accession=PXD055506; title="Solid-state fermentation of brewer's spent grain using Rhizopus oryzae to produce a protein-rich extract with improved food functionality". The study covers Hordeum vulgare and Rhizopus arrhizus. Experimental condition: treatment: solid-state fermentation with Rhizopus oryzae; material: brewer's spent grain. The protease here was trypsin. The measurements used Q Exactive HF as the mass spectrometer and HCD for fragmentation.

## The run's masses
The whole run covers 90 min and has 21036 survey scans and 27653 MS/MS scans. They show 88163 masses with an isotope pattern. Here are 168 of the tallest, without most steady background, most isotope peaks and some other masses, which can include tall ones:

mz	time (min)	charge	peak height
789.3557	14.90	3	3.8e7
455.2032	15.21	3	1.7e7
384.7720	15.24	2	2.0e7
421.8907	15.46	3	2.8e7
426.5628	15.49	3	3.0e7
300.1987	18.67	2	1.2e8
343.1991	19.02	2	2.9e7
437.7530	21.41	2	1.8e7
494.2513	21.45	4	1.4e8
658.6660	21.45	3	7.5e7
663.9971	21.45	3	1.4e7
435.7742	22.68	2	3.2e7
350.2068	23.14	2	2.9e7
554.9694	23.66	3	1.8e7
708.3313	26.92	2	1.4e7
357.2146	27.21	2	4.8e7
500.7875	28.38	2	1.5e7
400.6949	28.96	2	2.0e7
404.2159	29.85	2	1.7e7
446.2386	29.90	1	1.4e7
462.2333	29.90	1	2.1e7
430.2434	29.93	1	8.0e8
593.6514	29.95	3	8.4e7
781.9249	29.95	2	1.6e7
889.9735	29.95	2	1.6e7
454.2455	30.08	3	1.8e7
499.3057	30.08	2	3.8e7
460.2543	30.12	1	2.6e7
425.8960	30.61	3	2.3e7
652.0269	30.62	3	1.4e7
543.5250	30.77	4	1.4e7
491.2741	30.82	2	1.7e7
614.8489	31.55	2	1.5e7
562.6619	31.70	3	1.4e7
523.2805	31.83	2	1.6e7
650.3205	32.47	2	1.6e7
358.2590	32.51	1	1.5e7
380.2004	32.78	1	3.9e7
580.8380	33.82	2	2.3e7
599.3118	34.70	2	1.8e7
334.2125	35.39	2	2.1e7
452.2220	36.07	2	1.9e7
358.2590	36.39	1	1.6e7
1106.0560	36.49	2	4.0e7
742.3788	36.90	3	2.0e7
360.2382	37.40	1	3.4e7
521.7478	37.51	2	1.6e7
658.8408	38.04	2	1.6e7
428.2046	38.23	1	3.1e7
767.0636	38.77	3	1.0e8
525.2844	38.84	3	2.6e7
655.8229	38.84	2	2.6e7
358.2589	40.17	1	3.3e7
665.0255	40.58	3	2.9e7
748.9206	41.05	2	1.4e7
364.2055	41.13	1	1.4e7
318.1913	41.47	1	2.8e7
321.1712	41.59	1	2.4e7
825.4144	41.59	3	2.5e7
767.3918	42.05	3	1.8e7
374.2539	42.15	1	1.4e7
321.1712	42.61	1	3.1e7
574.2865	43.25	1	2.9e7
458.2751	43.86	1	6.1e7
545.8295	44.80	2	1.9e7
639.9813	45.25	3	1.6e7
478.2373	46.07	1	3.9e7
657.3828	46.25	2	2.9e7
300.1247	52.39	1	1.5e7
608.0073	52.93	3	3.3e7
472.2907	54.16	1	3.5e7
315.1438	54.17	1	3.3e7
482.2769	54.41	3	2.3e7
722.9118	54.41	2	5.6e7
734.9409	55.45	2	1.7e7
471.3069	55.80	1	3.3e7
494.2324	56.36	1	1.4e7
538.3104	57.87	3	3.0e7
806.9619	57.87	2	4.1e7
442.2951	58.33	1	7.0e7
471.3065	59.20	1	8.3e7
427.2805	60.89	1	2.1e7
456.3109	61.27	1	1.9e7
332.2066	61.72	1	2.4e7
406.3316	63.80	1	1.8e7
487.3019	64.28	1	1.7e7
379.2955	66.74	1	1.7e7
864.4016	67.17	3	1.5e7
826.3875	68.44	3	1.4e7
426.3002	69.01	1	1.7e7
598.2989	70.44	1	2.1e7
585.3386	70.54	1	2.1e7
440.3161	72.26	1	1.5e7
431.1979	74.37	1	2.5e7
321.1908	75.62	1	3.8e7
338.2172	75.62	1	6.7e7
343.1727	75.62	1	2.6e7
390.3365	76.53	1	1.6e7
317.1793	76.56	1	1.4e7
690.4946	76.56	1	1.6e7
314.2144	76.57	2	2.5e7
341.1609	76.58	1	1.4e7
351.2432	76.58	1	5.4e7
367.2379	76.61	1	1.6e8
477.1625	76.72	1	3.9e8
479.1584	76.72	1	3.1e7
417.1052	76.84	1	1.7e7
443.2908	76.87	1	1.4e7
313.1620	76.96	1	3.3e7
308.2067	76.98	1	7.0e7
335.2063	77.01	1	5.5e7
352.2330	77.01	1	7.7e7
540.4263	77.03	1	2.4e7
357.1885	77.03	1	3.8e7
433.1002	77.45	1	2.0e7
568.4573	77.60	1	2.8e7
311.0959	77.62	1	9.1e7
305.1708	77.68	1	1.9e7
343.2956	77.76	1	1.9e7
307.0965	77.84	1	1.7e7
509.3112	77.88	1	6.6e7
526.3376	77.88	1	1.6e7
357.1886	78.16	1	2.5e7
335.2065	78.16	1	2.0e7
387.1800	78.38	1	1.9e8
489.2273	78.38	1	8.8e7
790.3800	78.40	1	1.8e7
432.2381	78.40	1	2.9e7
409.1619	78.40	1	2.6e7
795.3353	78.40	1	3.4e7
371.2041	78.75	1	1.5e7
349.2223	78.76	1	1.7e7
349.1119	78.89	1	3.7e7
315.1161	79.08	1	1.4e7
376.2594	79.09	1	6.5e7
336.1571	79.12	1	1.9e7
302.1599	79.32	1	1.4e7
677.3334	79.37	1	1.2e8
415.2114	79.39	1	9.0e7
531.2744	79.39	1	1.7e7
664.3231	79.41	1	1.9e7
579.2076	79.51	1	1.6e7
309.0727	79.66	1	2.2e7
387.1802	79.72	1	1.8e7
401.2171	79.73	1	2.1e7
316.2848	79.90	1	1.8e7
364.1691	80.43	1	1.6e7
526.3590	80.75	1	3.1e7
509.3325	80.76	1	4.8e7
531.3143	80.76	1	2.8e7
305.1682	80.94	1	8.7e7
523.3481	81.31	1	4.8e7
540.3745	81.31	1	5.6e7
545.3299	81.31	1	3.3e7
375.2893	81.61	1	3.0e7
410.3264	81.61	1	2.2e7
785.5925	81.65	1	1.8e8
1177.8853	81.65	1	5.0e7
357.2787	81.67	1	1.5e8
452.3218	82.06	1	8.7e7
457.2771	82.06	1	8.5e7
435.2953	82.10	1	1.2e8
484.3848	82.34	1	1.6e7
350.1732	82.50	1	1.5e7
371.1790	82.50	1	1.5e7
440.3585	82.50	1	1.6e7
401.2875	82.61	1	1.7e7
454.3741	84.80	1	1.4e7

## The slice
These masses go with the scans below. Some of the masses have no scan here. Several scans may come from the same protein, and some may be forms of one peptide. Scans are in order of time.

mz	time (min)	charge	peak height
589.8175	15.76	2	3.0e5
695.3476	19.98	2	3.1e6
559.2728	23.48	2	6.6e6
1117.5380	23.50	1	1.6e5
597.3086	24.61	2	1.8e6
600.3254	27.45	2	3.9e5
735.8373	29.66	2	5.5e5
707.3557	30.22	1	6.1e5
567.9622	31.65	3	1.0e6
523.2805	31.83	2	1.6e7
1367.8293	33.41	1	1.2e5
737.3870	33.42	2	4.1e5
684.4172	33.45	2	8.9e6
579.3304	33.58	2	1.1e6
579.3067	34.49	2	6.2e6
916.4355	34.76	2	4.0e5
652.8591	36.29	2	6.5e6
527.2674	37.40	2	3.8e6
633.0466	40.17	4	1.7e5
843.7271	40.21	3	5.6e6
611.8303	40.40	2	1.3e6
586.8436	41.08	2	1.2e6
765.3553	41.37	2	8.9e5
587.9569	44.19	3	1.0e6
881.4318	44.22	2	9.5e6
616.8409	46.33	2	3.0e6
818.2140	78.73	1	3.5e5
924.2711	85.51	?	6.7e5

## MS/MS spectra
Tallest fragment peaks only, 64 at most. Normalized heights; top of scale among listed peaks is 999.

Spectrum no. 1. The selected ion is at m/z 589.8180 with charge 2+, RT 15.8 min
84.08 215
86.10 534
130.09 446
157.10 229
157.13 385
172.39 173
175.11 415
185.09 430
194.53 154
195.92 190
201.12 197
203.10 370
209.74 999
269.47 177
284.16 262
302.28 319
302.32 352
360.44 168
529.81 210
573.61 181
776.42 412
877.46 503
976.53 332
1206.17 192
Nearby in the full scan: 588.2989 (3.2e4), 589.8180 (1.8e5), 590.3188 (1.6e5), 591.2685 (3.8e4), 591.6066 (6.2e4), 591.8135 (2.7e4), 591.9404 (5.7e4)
Suggested sequence: TTVTSSVQEVK - 0.90
Source protein: Uncharacterized protein (G6F51_005450, A0A9P6YD64)
Peak labels:
m/z 84.08: K-NH3 immonium
m/z 130.09: y1-NH3
m/z 175.11: a2
m/z 185.09: b2-H2O
m/z 201.12: internal TV
m/z 203.10: b2
m/z 284.16: b3-H2O
m/z 776.42: y7
m/z 877.46: y8
m/z 976.53: y9

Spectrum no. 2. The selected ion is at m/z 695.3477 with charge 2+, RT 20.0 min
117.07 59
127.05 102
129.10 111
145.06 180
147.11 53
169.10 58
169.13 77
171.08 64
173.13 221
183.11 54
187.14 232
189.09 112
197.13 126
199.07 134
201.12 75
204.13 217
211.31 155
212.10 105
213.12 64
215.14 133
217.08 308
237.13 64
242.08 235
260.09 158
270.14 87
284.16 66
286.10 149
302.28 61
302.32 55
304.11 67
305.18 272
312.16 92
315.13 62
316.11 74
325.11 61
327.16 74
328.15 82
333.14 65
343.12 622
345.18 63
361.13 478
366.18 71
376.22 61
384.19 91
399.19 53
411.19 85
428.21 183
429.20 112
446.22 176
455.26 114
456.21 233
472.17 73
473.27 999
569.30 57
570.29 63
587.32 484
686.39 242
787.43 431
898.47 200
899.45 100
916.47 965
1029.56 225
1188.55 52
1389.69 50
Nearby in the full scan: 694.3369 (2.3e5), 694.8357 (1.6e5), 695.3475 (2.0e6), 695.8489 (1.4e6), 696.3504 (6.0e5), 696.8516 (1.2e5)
Suggested sequence: GSDTIETVNPATGK - 0.50; alternatively GSDTLETVNPATGK - 0.50
I/L variants: identical fragment masses.
Source protein: Aldehyde dehydrogenase domain-containing protein (G6F51_004924, A0A9P7CCA1)
Peak labels, taking the likeliest candidate:
m/z 117.07: a2
m/z 127.05: b2-H2O
m/z 129.10: y1-H2O
m/z 145.06: b2
m/z 147.11: y1
m/z 169.10: internal PA
m/z 173.13: internal TV-CO
m/z 183.11: internal TV-H2O
m/z 187.14: internal TI-CO
m/z 189.09: internal DT-CO
m/z 197.13: internal TI-H2O
m/z 199.07: internal DT-H2O
m/z 201.12: internal TV
m/z 204.13: y2
m/z 212.10: internal NP
m/z 215.14: internal TI
m/z 217.08: internal DT
m/z 242.08: b3-H2O
m/z 260.09: b3
m/z 270.14: internal PAT
m/z 286.10: internal SDT-H2O
m/z 304.11: internal SDT
m/z 305.18: y3
m/z 327.16: internal PATG
m/z 333.14: a4
m/z 343.12: b4-H2O
m/z 361.13: b4
m/z 376.22: y4
m/z 384.19: internal NPAT
m/z 455.26: y5-H2O
m/z 456.21: b5-H2O
m/z 473.27: y5
m/z 570.29: y6-NH3
m/z 587.32: y6
m/z 686.39: y7
m/z 787.43: y8
m/z 898.47: y9-H2O
m/z 899.45: y9-NH3
m/z 916.47: y9
m/z 1029.56: y10
m/z 1389.69: p

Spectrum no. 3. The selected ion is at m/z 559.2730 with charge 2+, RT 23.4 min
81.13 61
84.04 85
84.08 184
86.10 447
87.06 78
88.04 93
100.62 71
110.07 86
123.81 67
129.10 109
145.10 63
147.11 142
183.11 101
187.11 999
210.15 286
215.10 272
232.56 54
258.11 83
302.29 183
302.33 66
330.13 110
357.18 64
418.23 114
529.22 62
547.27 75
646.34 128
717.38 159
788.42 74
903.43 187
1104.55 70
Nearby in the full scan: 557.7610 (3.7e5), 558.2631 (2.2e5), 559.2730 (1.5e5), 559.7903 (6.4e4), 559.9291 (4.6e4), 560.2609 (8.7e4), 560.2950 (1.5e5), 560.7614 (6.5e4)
Suggested sequence: DVDAAVEAAEK - 0.99
Source protein: Aldehyde dehydrogenase domain-containing protein (G6F51_004924, A0A9P7CCA1)
Peak labels:
m/z 84.04: E-H2O immonium
m/z 84.08: K-NH3 immonium
m/z 88.04: a1
m/z 129.10: y1-H2O
m/z 147.11: y1
m/z 187.11: a2
m/z 215.10: b2
m/z 258.11: internal DAA
m/z 330.13: b3
m/z 357.18: internal VDAA
m/z 418.23: y4
m/z 547.27: y5
m/z 646.34: y6
m/z 717.38: y7
m/z 788.42: y8
m/z 903.43: y9

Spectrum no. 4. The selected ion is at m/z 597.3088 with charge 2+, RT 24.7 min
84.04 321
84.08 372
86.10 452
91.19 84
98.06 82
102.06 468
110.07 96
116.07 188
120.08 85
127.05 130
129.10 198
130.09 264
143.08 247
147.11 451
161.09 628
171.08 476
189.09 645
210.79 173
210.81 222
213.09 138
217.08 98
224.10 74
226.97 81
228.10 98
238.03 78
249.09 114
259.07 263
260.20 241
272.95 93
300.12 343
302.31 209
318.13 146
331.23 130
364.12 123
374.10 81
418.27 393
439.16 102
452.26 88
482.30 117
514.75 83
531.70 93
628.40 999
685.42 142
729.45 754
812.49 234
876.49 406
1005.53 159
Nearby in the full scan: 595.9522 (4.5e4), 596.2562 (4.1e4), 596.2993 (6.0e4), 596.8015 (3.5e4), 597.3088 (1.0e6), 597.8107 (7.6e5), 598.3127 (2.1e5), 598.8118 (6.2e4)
Suggested sequence: TSEM(ox)TPLSALK - 0.99
Source protein: Aldehyde dehydrogenase domain-containing protein (G6F51_004924, A0A9P7CCA1)
Peak labels:
m/z 84.04: E-H2O immonium
m/z 84.08: K-NH3 immonium
m/z 86.10: L/I immonium
m/z 102.06: E immonium
m/z 129.10: y1-H2O
m/z 130.09: y1-NH3
m/z 147.11: y1
m/z 161.09: a2
m/z 171.08: b2-H2O
m/z 189.09: b2
m/z 217.08: internal SE
m/z 249.09: internal M(ox)T
m/z 260.20: y2
m/z 300.12: b3-H2O
m/z 318.13: b3
m/z 331.23: y3
m/z 418.27: y4
m/z 482.30: internal PLSAL
m/z 628.40: y6
m/z 729.45: y7
m/z 812.49: y8-CH4SO
m/z 876.49: y8
m/z 1005.53: y9

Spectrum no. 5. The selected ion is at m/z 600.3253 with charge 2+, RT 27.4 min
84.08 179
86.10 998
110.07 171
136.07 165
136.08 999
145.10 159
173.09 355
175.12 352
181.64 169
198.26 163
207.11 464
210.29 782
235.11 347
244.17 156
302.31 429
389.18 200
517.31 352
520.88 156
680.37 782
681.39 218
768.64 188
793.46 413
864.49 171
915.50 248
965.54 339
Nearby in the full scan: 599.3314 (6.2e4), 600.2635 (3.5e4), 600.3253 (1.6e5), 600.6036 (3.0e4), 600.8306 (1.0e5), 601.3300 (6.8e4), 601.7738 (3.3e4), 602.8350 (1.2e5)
Suggested sequence: YATALYTAAVR - 0.99
Source protein: ATP synthase subunit 5, mitochondrial (G6F51_011788, A0A9P6XYY4)
Peak labels:
m/z 86.10: L/I immonium
m/z 136.08: Y immonium
m/z 145.10: internal AT-CO
m/z 173.09: internal AT
m/z 175.12: y1
m/z 207.11: a2
m/z 235.11: b2
m/z 389.18: b4-H2O
m/z 517.31: y5
m/z 680.37: y6
m/z 793.46: y7
m/z 864.49: y8
m/z 965.54: y9

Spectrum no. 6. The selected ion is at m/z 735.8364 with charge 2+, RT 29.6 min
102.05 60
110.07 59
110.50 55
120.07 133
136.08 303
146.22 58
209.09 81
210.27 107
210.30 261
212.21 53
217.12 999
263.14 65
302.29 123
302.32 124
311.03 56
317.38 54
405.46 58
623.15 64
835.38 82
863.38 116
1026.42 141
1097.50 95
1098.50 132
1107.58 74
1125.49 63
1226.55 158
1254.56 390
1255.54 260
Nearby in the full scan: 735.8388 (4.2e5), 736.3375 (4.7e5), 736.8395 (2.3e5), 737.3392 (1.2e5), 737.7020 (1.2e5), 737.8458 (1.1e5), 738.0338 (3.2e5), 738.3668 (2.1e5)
Suggested sequence: RWGNEGYYVEPT - 0.70
Source protein: Aldehyde dehydrogenase domain-containing protein (G6F51_004924, A0A9P7CCA1), if the peptide is right
Peak labels:
m/z 102.05: y1-H2O
m/z 120.07: y1
m/z 136.08: Y immonium
m/z 217.12: y2
m/z 263.14: internal YV
m/z 835.38: a7
m/z 863.38: b7
m/z 1026.42: b8
m/z 1125.49: b9
m/z 1254.56: b10

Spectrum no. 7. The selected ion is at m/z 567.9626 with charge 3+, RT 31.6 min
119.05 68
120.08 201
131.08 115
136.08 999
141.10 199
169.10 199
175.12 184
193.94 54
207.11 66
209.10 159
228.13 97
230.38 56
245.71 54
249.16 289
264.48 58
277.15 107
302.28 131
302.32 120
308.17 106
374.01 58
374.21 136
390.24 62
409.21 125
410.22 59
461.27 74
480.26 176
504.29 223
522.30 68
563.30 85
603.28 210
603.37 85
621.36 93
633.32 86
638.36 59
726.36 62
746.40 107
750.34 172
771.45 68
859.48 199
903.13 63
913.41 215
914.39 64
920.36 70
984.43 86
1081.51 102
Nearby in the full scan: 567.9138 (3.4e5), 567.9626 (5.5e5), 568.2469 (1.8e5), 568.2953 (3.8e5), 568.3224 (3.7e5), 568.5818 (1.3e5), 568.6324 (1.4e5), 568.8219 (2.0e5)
Suggested sequence: HAVITVPAYFNDAQR - 0.99
Source protein: Uncharacterized protein (G6F51_012999, A0A9P6XVA3)
Peak labels:
m/z 120.08: F immonium
m/z 136.08: Y immonium
m/z 141.10: internal PA-CO
m/z 169.10: internal PA
m/z 175.12: y1
m/z 209.10: b2
m/z 308.17: b3
m/z 374.21: y3
m/z 504.29: b5-H2O
m/z 522.30: b5
m/z 603.28: y5
m/z 603.37: b6-H2O
m/z 621.36: b6
m/z 750.34: y6
m/z 771.45: b8-H2O
m/z 913.41: y7
m/z 1081.51: y9

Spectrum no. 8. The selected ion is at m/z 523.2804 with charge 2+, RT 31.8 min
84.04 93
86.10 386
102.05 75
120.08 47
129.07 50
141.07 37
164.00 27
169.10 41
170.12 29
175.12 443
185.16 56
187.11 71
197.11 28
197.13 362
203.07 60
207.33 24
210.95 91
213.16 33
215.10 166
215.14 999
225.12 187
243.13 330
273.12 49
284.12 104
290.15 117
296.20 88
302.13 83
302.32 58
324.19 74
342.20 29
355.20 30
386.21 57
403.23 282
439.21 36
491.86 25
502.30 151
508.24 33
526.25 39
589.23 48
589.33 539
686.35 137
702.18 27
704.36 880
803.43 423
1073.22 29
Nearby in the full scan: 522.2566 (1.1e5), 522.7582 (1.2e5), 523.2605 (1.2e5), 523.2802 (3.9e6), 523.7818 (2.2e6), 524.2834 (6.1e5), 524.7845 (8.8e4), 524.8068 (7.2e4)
Suggested sequence: ELVDSVLDR - 0.99
Source protein: Tubulin alpha chain (G6F51_000985, A0A9P6YMZ1)
Peak labels:
m/z 84.04: E-H2O immonium
m/z 86.10: L/I immonium
m/z 102.05: a1
m/z 169.10: internal SV-H2O
m/z 175.12: y1
m/z 185.16: internal LV-CO
m/z 187.11: internal SV
m/z 203.07: internal DS
m/z 213.16: internal LV
m/z 215.10: internal VD
m/z 215.14: a2
m/z 225.12: b2-H2O
m/z 243.13: b2
m/z 273.12: y2-NH3
m/z 284.12: internal VDS-H2O
m/z 290.15: y2
m/z 302.13: internal VDS
m/z 324.19: b3-H2O
m/z 342.20: b3
m/z 386.21: y3-NH3
m/z 403.23: y3
m/z 439.21: b4-H2O
m/z 502.30: y4
m/z 526.25: b5-H2O
m/z 589.33: y5
m/z 686.35: y6-H2O
m/z 704.36: y6
m/z 803.43: y7

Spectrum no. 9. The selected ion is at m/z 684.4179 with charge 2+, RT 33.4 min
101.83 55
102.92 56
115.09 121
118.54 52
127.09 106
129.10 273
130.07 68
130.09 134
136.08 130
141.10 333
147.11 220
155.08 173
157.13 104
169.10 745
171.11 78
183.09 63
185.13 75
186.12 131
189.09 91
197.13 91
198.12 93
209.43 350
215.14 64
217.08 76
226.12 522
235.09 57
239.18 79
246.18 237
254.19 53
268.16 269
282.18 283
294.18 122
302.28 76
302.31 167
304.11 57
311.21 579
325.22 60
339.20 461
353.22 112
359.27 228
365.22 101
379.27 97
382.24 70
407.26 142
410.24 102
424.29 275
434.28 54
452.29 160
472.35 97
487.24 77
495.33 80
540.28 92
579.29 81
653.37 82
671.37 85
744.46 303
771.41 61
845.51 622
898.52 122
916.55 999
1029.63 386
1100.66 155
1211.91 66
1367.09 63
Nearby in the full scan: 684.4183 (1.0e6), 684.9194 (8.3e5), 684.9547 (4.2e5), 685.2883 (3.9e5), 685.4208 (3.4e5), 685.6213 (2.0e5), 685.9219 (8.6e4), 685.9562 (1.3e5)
Suggested sequence: LGPALATGNTIIVK - 0.99
Source protein: Aldehyde dehydrogenase domain-containing protein (G6F51_004924, A0A9P7CCA1)
Peak labels:
m/z 129.10: y1-H2O
m/z 130.09: y1-NH3
m/z 147.11: y1
m/z 171.11: b2
m/z 226.12: internal GPA
m/z 246.18: y2
m/z 268.16: b3
m/z 282.18: internal PAL
m/z 311.21: a4
m/z 339.20: b4
m/z 353.22: internal PALA
m/z 359.27: y3
m/z 424.29: a5
m/z 434.28: b5-H2O
m/z 452.29: b5
m/z 472.35: y4
m/z 744.46: y7
m/z 845.51: y8
m/z 916.55: y9
m/z 1029.63: y10
m/z 1100.66: y11

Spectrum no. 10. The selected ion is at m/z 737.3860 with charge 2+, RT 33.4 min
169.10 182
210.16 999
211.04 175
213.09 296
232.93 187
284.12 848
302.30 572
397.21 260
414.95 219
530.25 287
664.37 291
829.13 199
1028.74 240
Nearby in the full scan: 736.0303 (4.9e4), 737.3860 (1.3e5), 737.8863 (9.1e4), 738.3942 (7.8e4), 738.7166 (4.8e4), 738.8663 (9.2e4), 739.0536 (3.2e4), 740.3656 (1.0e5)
Suggested sequence: DPAVQADIPAVSYK - 0.80
Source protein: Uncharacterized protein (G6F51_012999, A0A9P6XVA3), if the peptide is right
Peak labels:
m/z 213.09: b2
m/z 284.12: b3
m/z 397.21: y3
m/z 664.37: y6

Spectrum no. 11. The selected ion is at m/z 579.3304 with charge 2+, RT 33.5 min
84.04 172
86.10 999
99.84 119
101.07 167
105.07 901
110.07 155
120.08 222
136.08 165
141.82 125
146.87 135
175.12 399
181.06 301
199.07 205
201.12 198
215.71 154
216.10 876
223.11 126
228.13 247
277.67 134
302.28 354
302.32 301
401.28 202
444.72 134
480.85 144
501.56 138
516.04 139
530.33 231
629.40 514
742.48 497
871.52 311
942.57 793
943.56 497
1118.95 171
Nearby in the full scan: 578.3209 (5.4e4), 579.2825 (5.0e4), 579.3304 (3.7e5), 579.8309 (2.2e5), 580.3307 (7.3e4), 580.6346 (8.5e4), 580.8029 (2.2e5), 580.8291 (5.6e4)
Suggested sequence: SQAELVEIIR - 0.99
Source protein: a variant or close relative of S-adenosylmethionine synthase (G6F51_003707, A0A9P6YHN1)
Peak labels:
m/z 84.04: E-H2O immonium
m/z 86.10: L/I immonium
m/z 101.07: Q immonium
m/z 175.12: y1
m/z 199.07: b2-NH3
m/z 216.10: b2
m/z 401.28: y3
m/z 530.33: y4
m/z 629.40: y5
m/z 742.48: y6
m/z 871.52: y7
m/z 942.57: y8

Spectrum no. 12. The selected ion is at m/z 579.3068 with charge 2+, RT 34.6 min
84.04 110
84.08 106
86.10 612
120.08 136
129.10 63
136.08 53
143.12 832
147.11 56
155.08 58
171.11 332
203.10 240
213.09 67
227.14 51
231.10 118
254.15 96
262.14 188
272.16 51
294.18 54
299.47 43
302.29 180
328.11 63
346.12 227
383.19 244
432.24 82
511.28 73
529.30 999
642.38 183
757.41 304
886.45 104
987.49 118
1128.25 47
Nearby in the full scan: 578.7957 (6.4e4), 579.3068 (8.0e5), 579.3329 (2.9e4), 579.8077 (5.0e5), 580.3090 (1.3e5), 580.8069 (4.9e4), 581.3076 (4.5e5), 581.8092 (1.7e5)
Suggested sequence: GLTEDIPGLDK - 0.99
Source protein: Elongation factor EFG domain-containing protein (G6F51_009721, A0A9P7C6X9)
Peak labels:
m/z 84.04: E-H2O immonium
m/z 84.08: K-NH3 immonium
m/z 86.10: L/I immonium
m/z 129.10: y1-H2O
m/z 143.12: a2
m/z 147.11: y1
m/z 155.08: internal PG
m/z 171.11: b2
m/z 203.10: internal TE-CO
m/z 213.09: internal TE-H2O
m/z 231.10: internal TE
m/z 254.15: b3-H2O
m/z 262.14: y2
m/z 272.16: b3
m/z 328.11: internal TED-H2O
m/z 346.12: internal TED
m/z 383.19: b4-H2O
m/z 432.24: y4
m/z 511.28: y5-H2O
m/z 529.30: y5
m/z 642.38: y6
m/z 757.41: y7
m/z 886.45: y8
m/z 987.49: y9

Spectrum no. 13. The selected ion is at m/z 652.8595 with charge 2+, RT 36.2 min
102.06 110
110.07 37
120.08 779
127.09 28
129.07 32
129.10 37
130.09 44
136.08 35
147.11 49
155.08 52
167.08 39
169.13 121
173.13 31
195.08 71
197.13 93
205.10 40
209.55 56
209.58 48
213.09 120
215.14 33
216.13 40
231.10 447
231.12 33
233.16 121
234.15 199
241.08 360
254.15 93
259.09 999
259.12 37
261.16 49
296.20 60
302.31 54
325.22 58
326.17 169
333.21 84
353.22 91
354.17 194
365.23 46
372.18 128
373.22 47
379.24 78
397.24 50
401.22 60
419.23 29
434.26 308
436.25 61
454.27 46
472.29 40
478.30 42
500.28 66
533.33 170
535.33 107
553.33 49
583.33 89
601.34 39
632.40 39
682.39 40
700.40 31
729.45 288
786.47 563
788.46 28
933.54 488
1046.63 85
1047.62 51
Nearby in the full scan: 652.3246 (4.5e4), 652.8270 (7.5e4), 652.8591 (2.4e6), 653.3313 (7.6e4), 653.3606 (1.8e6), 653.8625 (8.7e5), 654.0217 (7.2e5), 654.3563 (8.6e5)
Suggested sequence: EEIFGPVVTVSK - 0.99
Source protein: Aldehyde dehydrogenase domain-containing protein (G6F51_004924, A0A9P7CCA1)
Peak labels:
m/z 102.06: a1
m/z 120.08: F immonium
m/z 127.09: internal GP-CO
m/z 129.10: y1-H2O
m/z 130.09: y1-NH3
m/z 147.11: y1
m/z 155.08: internal GP
m/z 169.13: internal PV-CO
m/z 197.13: internal PV
m/z 205.10: internal FG
m/z 216.13: y2-H2O
m/z 231.10: a2
m/z 233.16: internal IF-CO
m/z 234.15: y2
m/z 241.08: b2-H2O
m/z 254.15: internal GPV
m/z 259.09: b2
m/z 261.16: internal IF
m/z 296.20: internal PVV
m/z 333.21: y3
m/z 353.22: internal GPVV
m/z 354.17: b3-H2O
m/z 365.23: y7^2
m/z 372.18: b3
m/z 397.24: internal PVVT
m/z 401.22: internal FGPV
m/z 434.26: y4
m/z 533.33: y5
m/z 632.40: y6
m/z 729.45: y7
m/z 786.47: y8
m/z 933.54: y9
m/z 1046.63: y10

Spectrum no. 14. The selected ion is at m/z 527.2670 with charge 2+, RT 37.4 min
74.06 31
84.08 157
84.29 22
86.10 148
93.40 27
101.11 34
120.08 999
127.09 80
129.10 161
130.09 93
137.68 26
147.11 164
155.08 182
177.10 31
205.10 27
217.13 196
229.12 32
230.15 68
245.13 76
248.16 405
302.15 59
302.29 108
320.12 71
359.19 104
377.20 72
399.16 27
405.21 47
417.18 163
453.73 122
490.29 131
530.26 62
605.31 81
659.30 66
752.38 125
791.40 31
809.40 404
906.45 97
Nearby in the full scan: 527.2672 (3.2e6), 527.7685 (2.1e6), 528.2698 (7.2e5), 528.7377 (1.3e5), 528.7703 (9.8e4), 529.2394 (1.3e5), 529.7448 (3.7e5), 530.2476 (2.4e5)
Suggested sequence: FPGFDIETK - 0.99
Source protein: Large ribosomal subunit protein uL18 C-terminal eukaryotes domain-containing protein (G6F51_004667, A0A9P7CD06)
Peak labels:
m/z 74.06: T immonium
m/z 84.08: K-NH3 immonium
m/z 86.10: L/I immonium
m/z 101.11: K immonium
m/z 120.08: F immonium
m/z 127.09: internal PG-CO
m/z 129.10: y1-H2O
m/z 130.09: y1-NH3
m/z 147.11: y1
m/z 155.08: internal PG
m/z 177.10: internal GF-CO
m/z 205.10: internal GF
m/z 217.13: a2
m/z 230.15: y2-H2O
m/z 245.13: b2
m/z 248.16: y2
m/z 302.15: b3
m/z 320.12: internal GFD
m/z 359.19: y3-H2O
m/z 377.20: y3
m/z 417.18: internal PGFD
m/z 453.73: y8^2
m/z 490.29: y4
m/z 530.26: internal PGFDI
m/z 605.31: y5
m/z 659.30: internal PGFDIE
m/z 752.38: y6
m/z 791.40: y7-H2O
m/z 809.40: y7
m/z 906.45: y8

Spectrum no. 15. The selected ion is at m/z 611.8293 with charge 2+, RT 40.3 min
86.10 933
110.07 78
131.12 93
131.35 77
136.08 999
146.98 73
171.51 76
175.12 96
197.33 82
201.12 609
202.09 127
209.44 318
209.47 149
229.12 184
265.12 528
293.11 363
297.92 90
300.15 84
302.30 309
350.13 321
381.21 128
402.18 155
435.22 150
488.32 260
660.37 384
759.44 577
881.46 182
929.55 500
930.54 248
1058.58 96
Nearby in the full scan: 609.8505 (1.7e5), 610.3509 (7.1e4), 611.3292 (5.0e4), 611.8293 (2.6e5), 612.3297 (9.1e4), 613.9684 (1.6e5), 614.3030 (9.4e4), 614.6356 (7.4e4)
Suggested sequence: YEGLVGDLISR selected as M+1 - 0.99
Source protein: Uncharacterized protein (G6F51_012999, A0A9P6XVA3)
Peak labels:
m/z 86.10: L/I immonium
m/z 136.08: Y immonium
m/z 175.12: y1
m/z 201.12: internal IS
m/z 229.12: internal DL
m/z 265.12: a2
m/z 293.11: b2
m/z 300.15: internal EGL
m/z 350.13: b3
m/z 488.32: y4
m/z 660.37: y6
m/z 759.44: y7
m/z 929.55: y9
m/z 1058.58: y10

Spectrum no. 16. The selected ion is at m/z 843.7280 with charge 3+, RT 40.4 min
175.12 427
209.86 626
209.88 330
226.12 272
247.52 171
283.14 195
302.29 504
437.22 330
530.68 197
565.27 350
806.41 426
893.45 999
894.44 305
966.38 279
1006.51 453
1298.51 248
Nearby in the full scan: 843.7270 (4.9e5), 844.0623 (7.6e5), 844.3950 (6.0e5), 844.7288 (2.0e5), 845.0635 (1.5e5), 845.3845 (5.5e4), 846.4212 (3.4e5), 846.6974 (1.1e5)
Suggested sequence: LGDPHDDDTFQGPQISQLQFDR - 0.90
Source protein: Aldehyde dehydrogenase domain-containing protein (G6F51_004924, A0A9P7CCA1)
Peak labels:
m/z 175.12: y1
m/z 226.12: internal PQ
m/z 283.14: y4^2
m/z 437.22: y3
m/z 565.27: y4
m/z 806.41: y6
m/z 893.45: y7
m/z 966.38: b9
m/z 1006.51: y8
m/z 1298.51: b12

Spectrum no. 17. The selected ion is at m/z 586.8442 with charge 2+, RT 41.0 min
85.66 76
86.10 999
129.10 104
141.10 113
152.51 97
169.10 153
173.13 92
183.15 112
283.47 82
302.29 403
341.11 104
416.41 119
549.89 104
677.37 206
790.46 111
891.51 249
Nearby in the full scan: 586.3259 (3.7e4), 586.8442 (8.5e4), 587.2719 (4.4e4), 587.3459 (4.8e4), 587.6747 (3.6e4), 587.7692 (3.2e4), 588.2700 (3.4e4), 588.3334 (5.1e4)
Suggested sequence: APITLFGLQGR - 0.90
Source protein: ATP synthase subunit 5, mitochondrial (G6F51_011788, A0A9P6XYY4)
Peak labels:
m/z 86.10: L/I immonium
m/z 141.10: a2
m/z 169.10: b2
m/z 677.37: y6
m/z 790.46: y7
m/z 891.51: y8

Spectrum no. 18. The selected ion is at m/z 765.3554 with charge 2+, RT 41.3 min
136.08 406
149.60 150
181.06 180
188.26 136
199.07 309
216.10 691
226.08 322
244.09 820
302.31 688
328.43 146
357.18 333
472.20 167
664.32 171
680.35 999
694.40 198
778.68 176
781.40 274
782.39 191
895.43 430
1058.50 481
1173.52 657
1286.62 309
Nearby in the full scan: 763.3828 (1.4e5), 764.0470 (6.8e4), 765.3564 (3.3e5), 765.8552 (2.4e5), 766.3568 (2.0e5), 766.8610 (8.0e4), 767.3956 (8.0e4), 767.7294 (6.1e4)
Suggested sequence: NELDYNTPFGGFR - 0.99
Source protein: Aldehyde dehydrogenase domain-containing protein (G6F51_004924, A0A9P7CCA1)
Peak labels:
m/z 136.08: Y immonium
m/z 216.10: a2
m/z 226.08: b2-H2O
m/z 244.09: b2
m/z 357.18: b3
m/z 472.20: b4
m/z 680.35: y6
m/z 781.40: y7
m/z 895.43: y8
m/z 1058.50: y9
m/z 1173.52: y10
m/z 1286.62: y11

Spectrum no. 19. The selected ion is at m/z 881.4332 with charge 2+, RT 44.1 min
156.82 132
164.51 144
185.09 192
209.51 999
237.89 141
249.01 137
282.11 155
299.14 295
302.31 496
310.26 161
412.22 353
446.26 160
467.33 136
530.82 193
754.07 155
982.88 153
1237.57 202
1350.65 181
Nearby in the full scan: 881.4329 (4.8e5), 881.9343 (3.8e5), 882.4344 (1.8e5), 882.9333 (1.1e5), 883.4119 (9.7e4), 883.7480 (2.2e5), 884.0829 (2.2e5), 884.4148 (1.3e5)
Suggested sequence: SPNIIFDDADLDEAVK - 0.90
Source protein: Aldehyde dehydrogenase domain-containing protein (G6F51_004924, A0A9P7CCA1)
Peak labels:
m/z 185.09: b2
m/z 282.11: b3-NH3
m/z 299.14: b3
m/z 412.22: b4
m/z 446.26: y4
m/z 1237.57: y11
m/z 1350.65: y12

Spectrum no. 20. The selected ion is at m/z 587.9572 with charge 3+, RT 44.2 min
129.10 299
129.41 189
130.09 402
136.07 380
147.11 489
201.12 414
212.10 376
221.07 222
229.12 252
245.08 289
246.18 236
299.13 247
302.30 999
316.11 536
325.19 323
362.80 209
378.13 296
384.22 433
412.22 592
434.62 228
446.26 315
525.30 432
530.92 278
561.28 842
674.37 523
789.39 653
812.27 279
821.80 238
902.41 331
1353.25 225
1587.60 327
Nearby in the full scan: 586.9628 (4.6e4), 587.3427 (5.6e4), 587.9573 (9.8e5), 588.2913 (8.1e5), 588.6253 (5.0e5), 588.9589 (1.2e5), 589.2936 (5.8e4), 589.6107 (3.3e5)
The same neutral mass as scan 19, in a different charge state and at about the same time. Recurring here: scan 19's b3, b4 and y4.
Suggested sequence: SPNIIFDDADLDEAVK - 0.99
Source protein: Aldehyde dehydrogenase domain-containing protein (G6F51_004924, A0A9P7CCA1)
Peak labels:
m/z 129.10: y1-H2O
m/z 130.09: y1-NH3
m/z 147.11: y1
m/z 201.12: internal DL-CO
m/z 212.10: internal PN
m/z 229.12: internal DL
m/z 245.08: internal DE
m/z 246.18: y2
m/z 299.13: b3
m/z 316.11: internal DEA
m/z 325.19: internal PNI
m/z 378.13: internal FDD
m/z 384.22: a4
m/z 412.22: b4
m/z 446.26: y4
m/z 525.30: b5
m/z 561.28: y5
m/z 674.37: y6
m/z 789.39: y7
m/z 902.41: b8

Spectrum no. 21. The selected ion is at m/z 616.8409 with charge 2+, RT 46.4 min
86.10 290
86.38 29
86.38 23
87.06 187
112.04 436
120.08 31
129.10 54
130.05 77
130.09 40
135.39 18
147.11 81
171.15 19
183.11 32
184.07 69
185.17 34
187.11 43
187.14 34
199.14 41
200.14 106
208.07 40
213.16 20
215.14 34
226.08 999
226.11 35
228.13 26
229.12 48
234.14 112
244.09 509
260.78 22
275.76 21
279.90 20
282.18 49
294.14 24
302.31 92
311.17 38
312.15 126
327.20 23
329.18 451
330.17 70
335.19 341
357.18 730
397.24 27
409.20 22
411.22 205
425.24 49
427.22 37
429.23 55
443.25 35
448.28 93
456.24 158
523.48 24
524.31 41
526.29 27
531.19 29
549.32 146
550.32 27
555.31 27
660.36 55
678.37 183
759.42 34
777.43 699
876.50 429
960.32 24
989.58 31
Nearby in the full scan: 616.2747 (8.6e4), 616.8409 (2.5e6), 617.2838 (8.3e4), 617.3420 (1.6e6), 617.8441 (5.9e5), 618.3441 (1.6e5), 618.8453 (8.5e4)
Suggested sequence: (ac)-SNLVVETITSK - 0.99
Source protein: Aldehyde dehydrogenase domain-containing protein (G6F51_004924, A0A9P7CCA1)
Peak labels:
m/z 86.10: L/I immonium
m/z 87.06: N immonium
m/z 129.10: y1-H2O
m/z 130.05: b1
m/z 130.09: y1-NH3
m/z 147.11: y1
m/z 171.15: internal VV-CO
m/z 185.17: internal LV-CO
m/z 187.14: internal TI-CO
m/z 199.14: internal VV
m/z 200.14: internal NL-CO
m/z 213.16: internal LV
m/z 215.14: internal TI
m/z 226.08: b2-H2O
m/z 228.13: internal NL
m/z 229.12: internal VE
m/z 234.14: y2
m/z 244.09: b2
m/z 312.15: internal VET-H2O
m/z 327.20: internal NLV
m/z 329.18: a3
m/z 330.17: internal VET
m/z 335.19: y3
m/z 357.18: b3
m/z 429.23: internal VVET
m/z 448.28: y4
m/z 456.24: b4
m/z 549.32: y5
m/z 555.31: b5
m/z 660.36: y6-H2O
m/z 678.37: y6
m/z 759.42: y7-H2O
m/z 777.43: y7
m/z 876.50: y8
m/z 989.58: y9

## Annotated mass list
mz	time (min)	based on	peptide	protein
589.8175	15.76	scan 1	TTVTSSVQEVK	Uncharacterized protein (A0A9P6YD64)
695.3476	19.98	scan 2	GSDTIETVNPATGK (I or L uncertain)	Aldehyde dehydrogenase domain-containing protein (A0A9P7CCA1)
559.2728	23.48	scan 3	DVDAAVEAAEK	Aldehyde dehydrogenase domain-containing protein (A0A9P7CCA1)
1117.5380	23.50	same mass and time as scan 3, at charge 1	DVDAAVEAAEK	Aldehyde dehydrogenase domain-containing protein (A0A9P7CCA1)
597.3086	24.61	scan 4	TSEM(ox)TPLSALK	Aldehyde dehydrogenase domain-containing protein (A0A9P7CCA1)
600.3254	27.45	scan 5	YATALYTAAVR	ATP synthase subunit 5, mitochondrial (A0A9P6XYY4)
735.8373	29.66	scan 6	RWGNEGYYVEPT (uncertain)	Aldehyde dehydrogenase domain-containing protein (A0A9P7CCA1), if the peptide is right
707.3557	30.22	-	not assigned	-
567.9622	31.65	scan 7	HAVITVPAYFNDAQR	Uncharacterized protein (A0A9P6XVA3)
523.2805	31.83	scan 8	ELVDSVLDR	Tubulin alpha chain (A0A9P6YMZ1)
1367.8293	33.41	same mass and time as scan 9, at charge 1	LGPALATGNTIIVK	Aldehyde dehydrogenase domain-containing protein (A0A9P7CCA1)
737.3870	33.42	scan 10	DPAVQADIPAVSYK (uncertain)	Uncharacterized protein (A0A9P6XVA3), if the peptide is right
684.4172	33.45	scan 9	LGPALATGNTIIVK	Aldehyde dehydrogenase domain-containing protein (A0A9P7CCA1)
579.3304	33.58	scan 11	SQAELVEIIR	a variant or close relative of S-adenosylmethionine synthase (A0A9P6YHN1)
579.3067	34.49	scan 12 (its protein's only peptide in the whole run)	GLTEDIPGLDK	Elongation factor EFG domain-containing protein (A0A9P7C6X9) (rests on one peptide)
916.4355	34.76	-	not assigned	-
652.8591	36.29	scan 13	EEIFGPVVTVSK	Aldehyde dehydrogenase domain-containing protein (A0A9P7CCA1)
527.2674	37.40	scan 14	FPGFDIETK	Large ribosomal subunit protein uL18 C-terminal eukaryotes domain-containing protein (A0A9P7CD06)
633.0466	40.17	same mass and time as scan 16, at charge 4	LGDPHDDDTFQGPQISQLQFDR	Aldehyde dehydrogenase domain-containing protein (A0A9P7CCA1)
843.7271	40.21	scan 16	LGDPHDDDTFQGPQISQLQFDR	Aldehyde dehydrogenase domain-containing protein (A0A9P7CCA1)
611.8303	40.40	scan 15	YEGLVGDLISR selected as M+1	Uncharacterized protein (A0A9P6XVA3)
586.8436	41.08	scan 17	APITLFGLQGR	ATP synthase subunit 5, mitochondrial (A0A9P6XYY4)
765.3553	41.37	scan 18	NELDYNTPFGGFR	Aldehyde dehydrogenase domain-containing protein (A0A9P7CCA1)
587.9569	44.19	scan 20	SPNIIFDDADLDEAVK	Aldehyde dehydrogenase domain-containing protein (A0A9P7CCA1)
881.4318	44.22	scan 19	SPNIIFDDADLDEAVK	Aldehyde dehydrogenase domain-containing protein (A0A9P7CCA1)
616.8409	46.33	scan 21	(ac)-SNLVVETITSK	Aldehyde dehydrogenase domain-containing protein (A0A9P7CCA1)
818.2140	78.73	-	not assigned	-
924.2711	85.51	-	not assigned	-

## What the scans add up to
- Scans 2, 3, 4, 9, 13, 16, 18, 19, 20 and 21: 9 peptides of Aldehyde dehydrogenase domain-containing protein (G6F51_004924, A0A9P7CCA1). These scans cover residues 2-12, 31-44, 56-66, 174-198, 268-283, 326-347, 393-404 and 452-464 of its 494 residues. Scan 6 may belong here too.
- Scans 5 and 17: 2 peptides of ATP synthase subunit 5, mitochondrial (G6F51_011788, A0A9P6XYY4). These scans cover residues 28-49 of its 214 residues.
- Scans 7 and 15: 2 peptides of Uncharacterized protein (G6F51_012999, A0A9P6XVA3). These scans cover residues 171-185 and 334-344 of its 377 residues. Scan 10 may belong here too.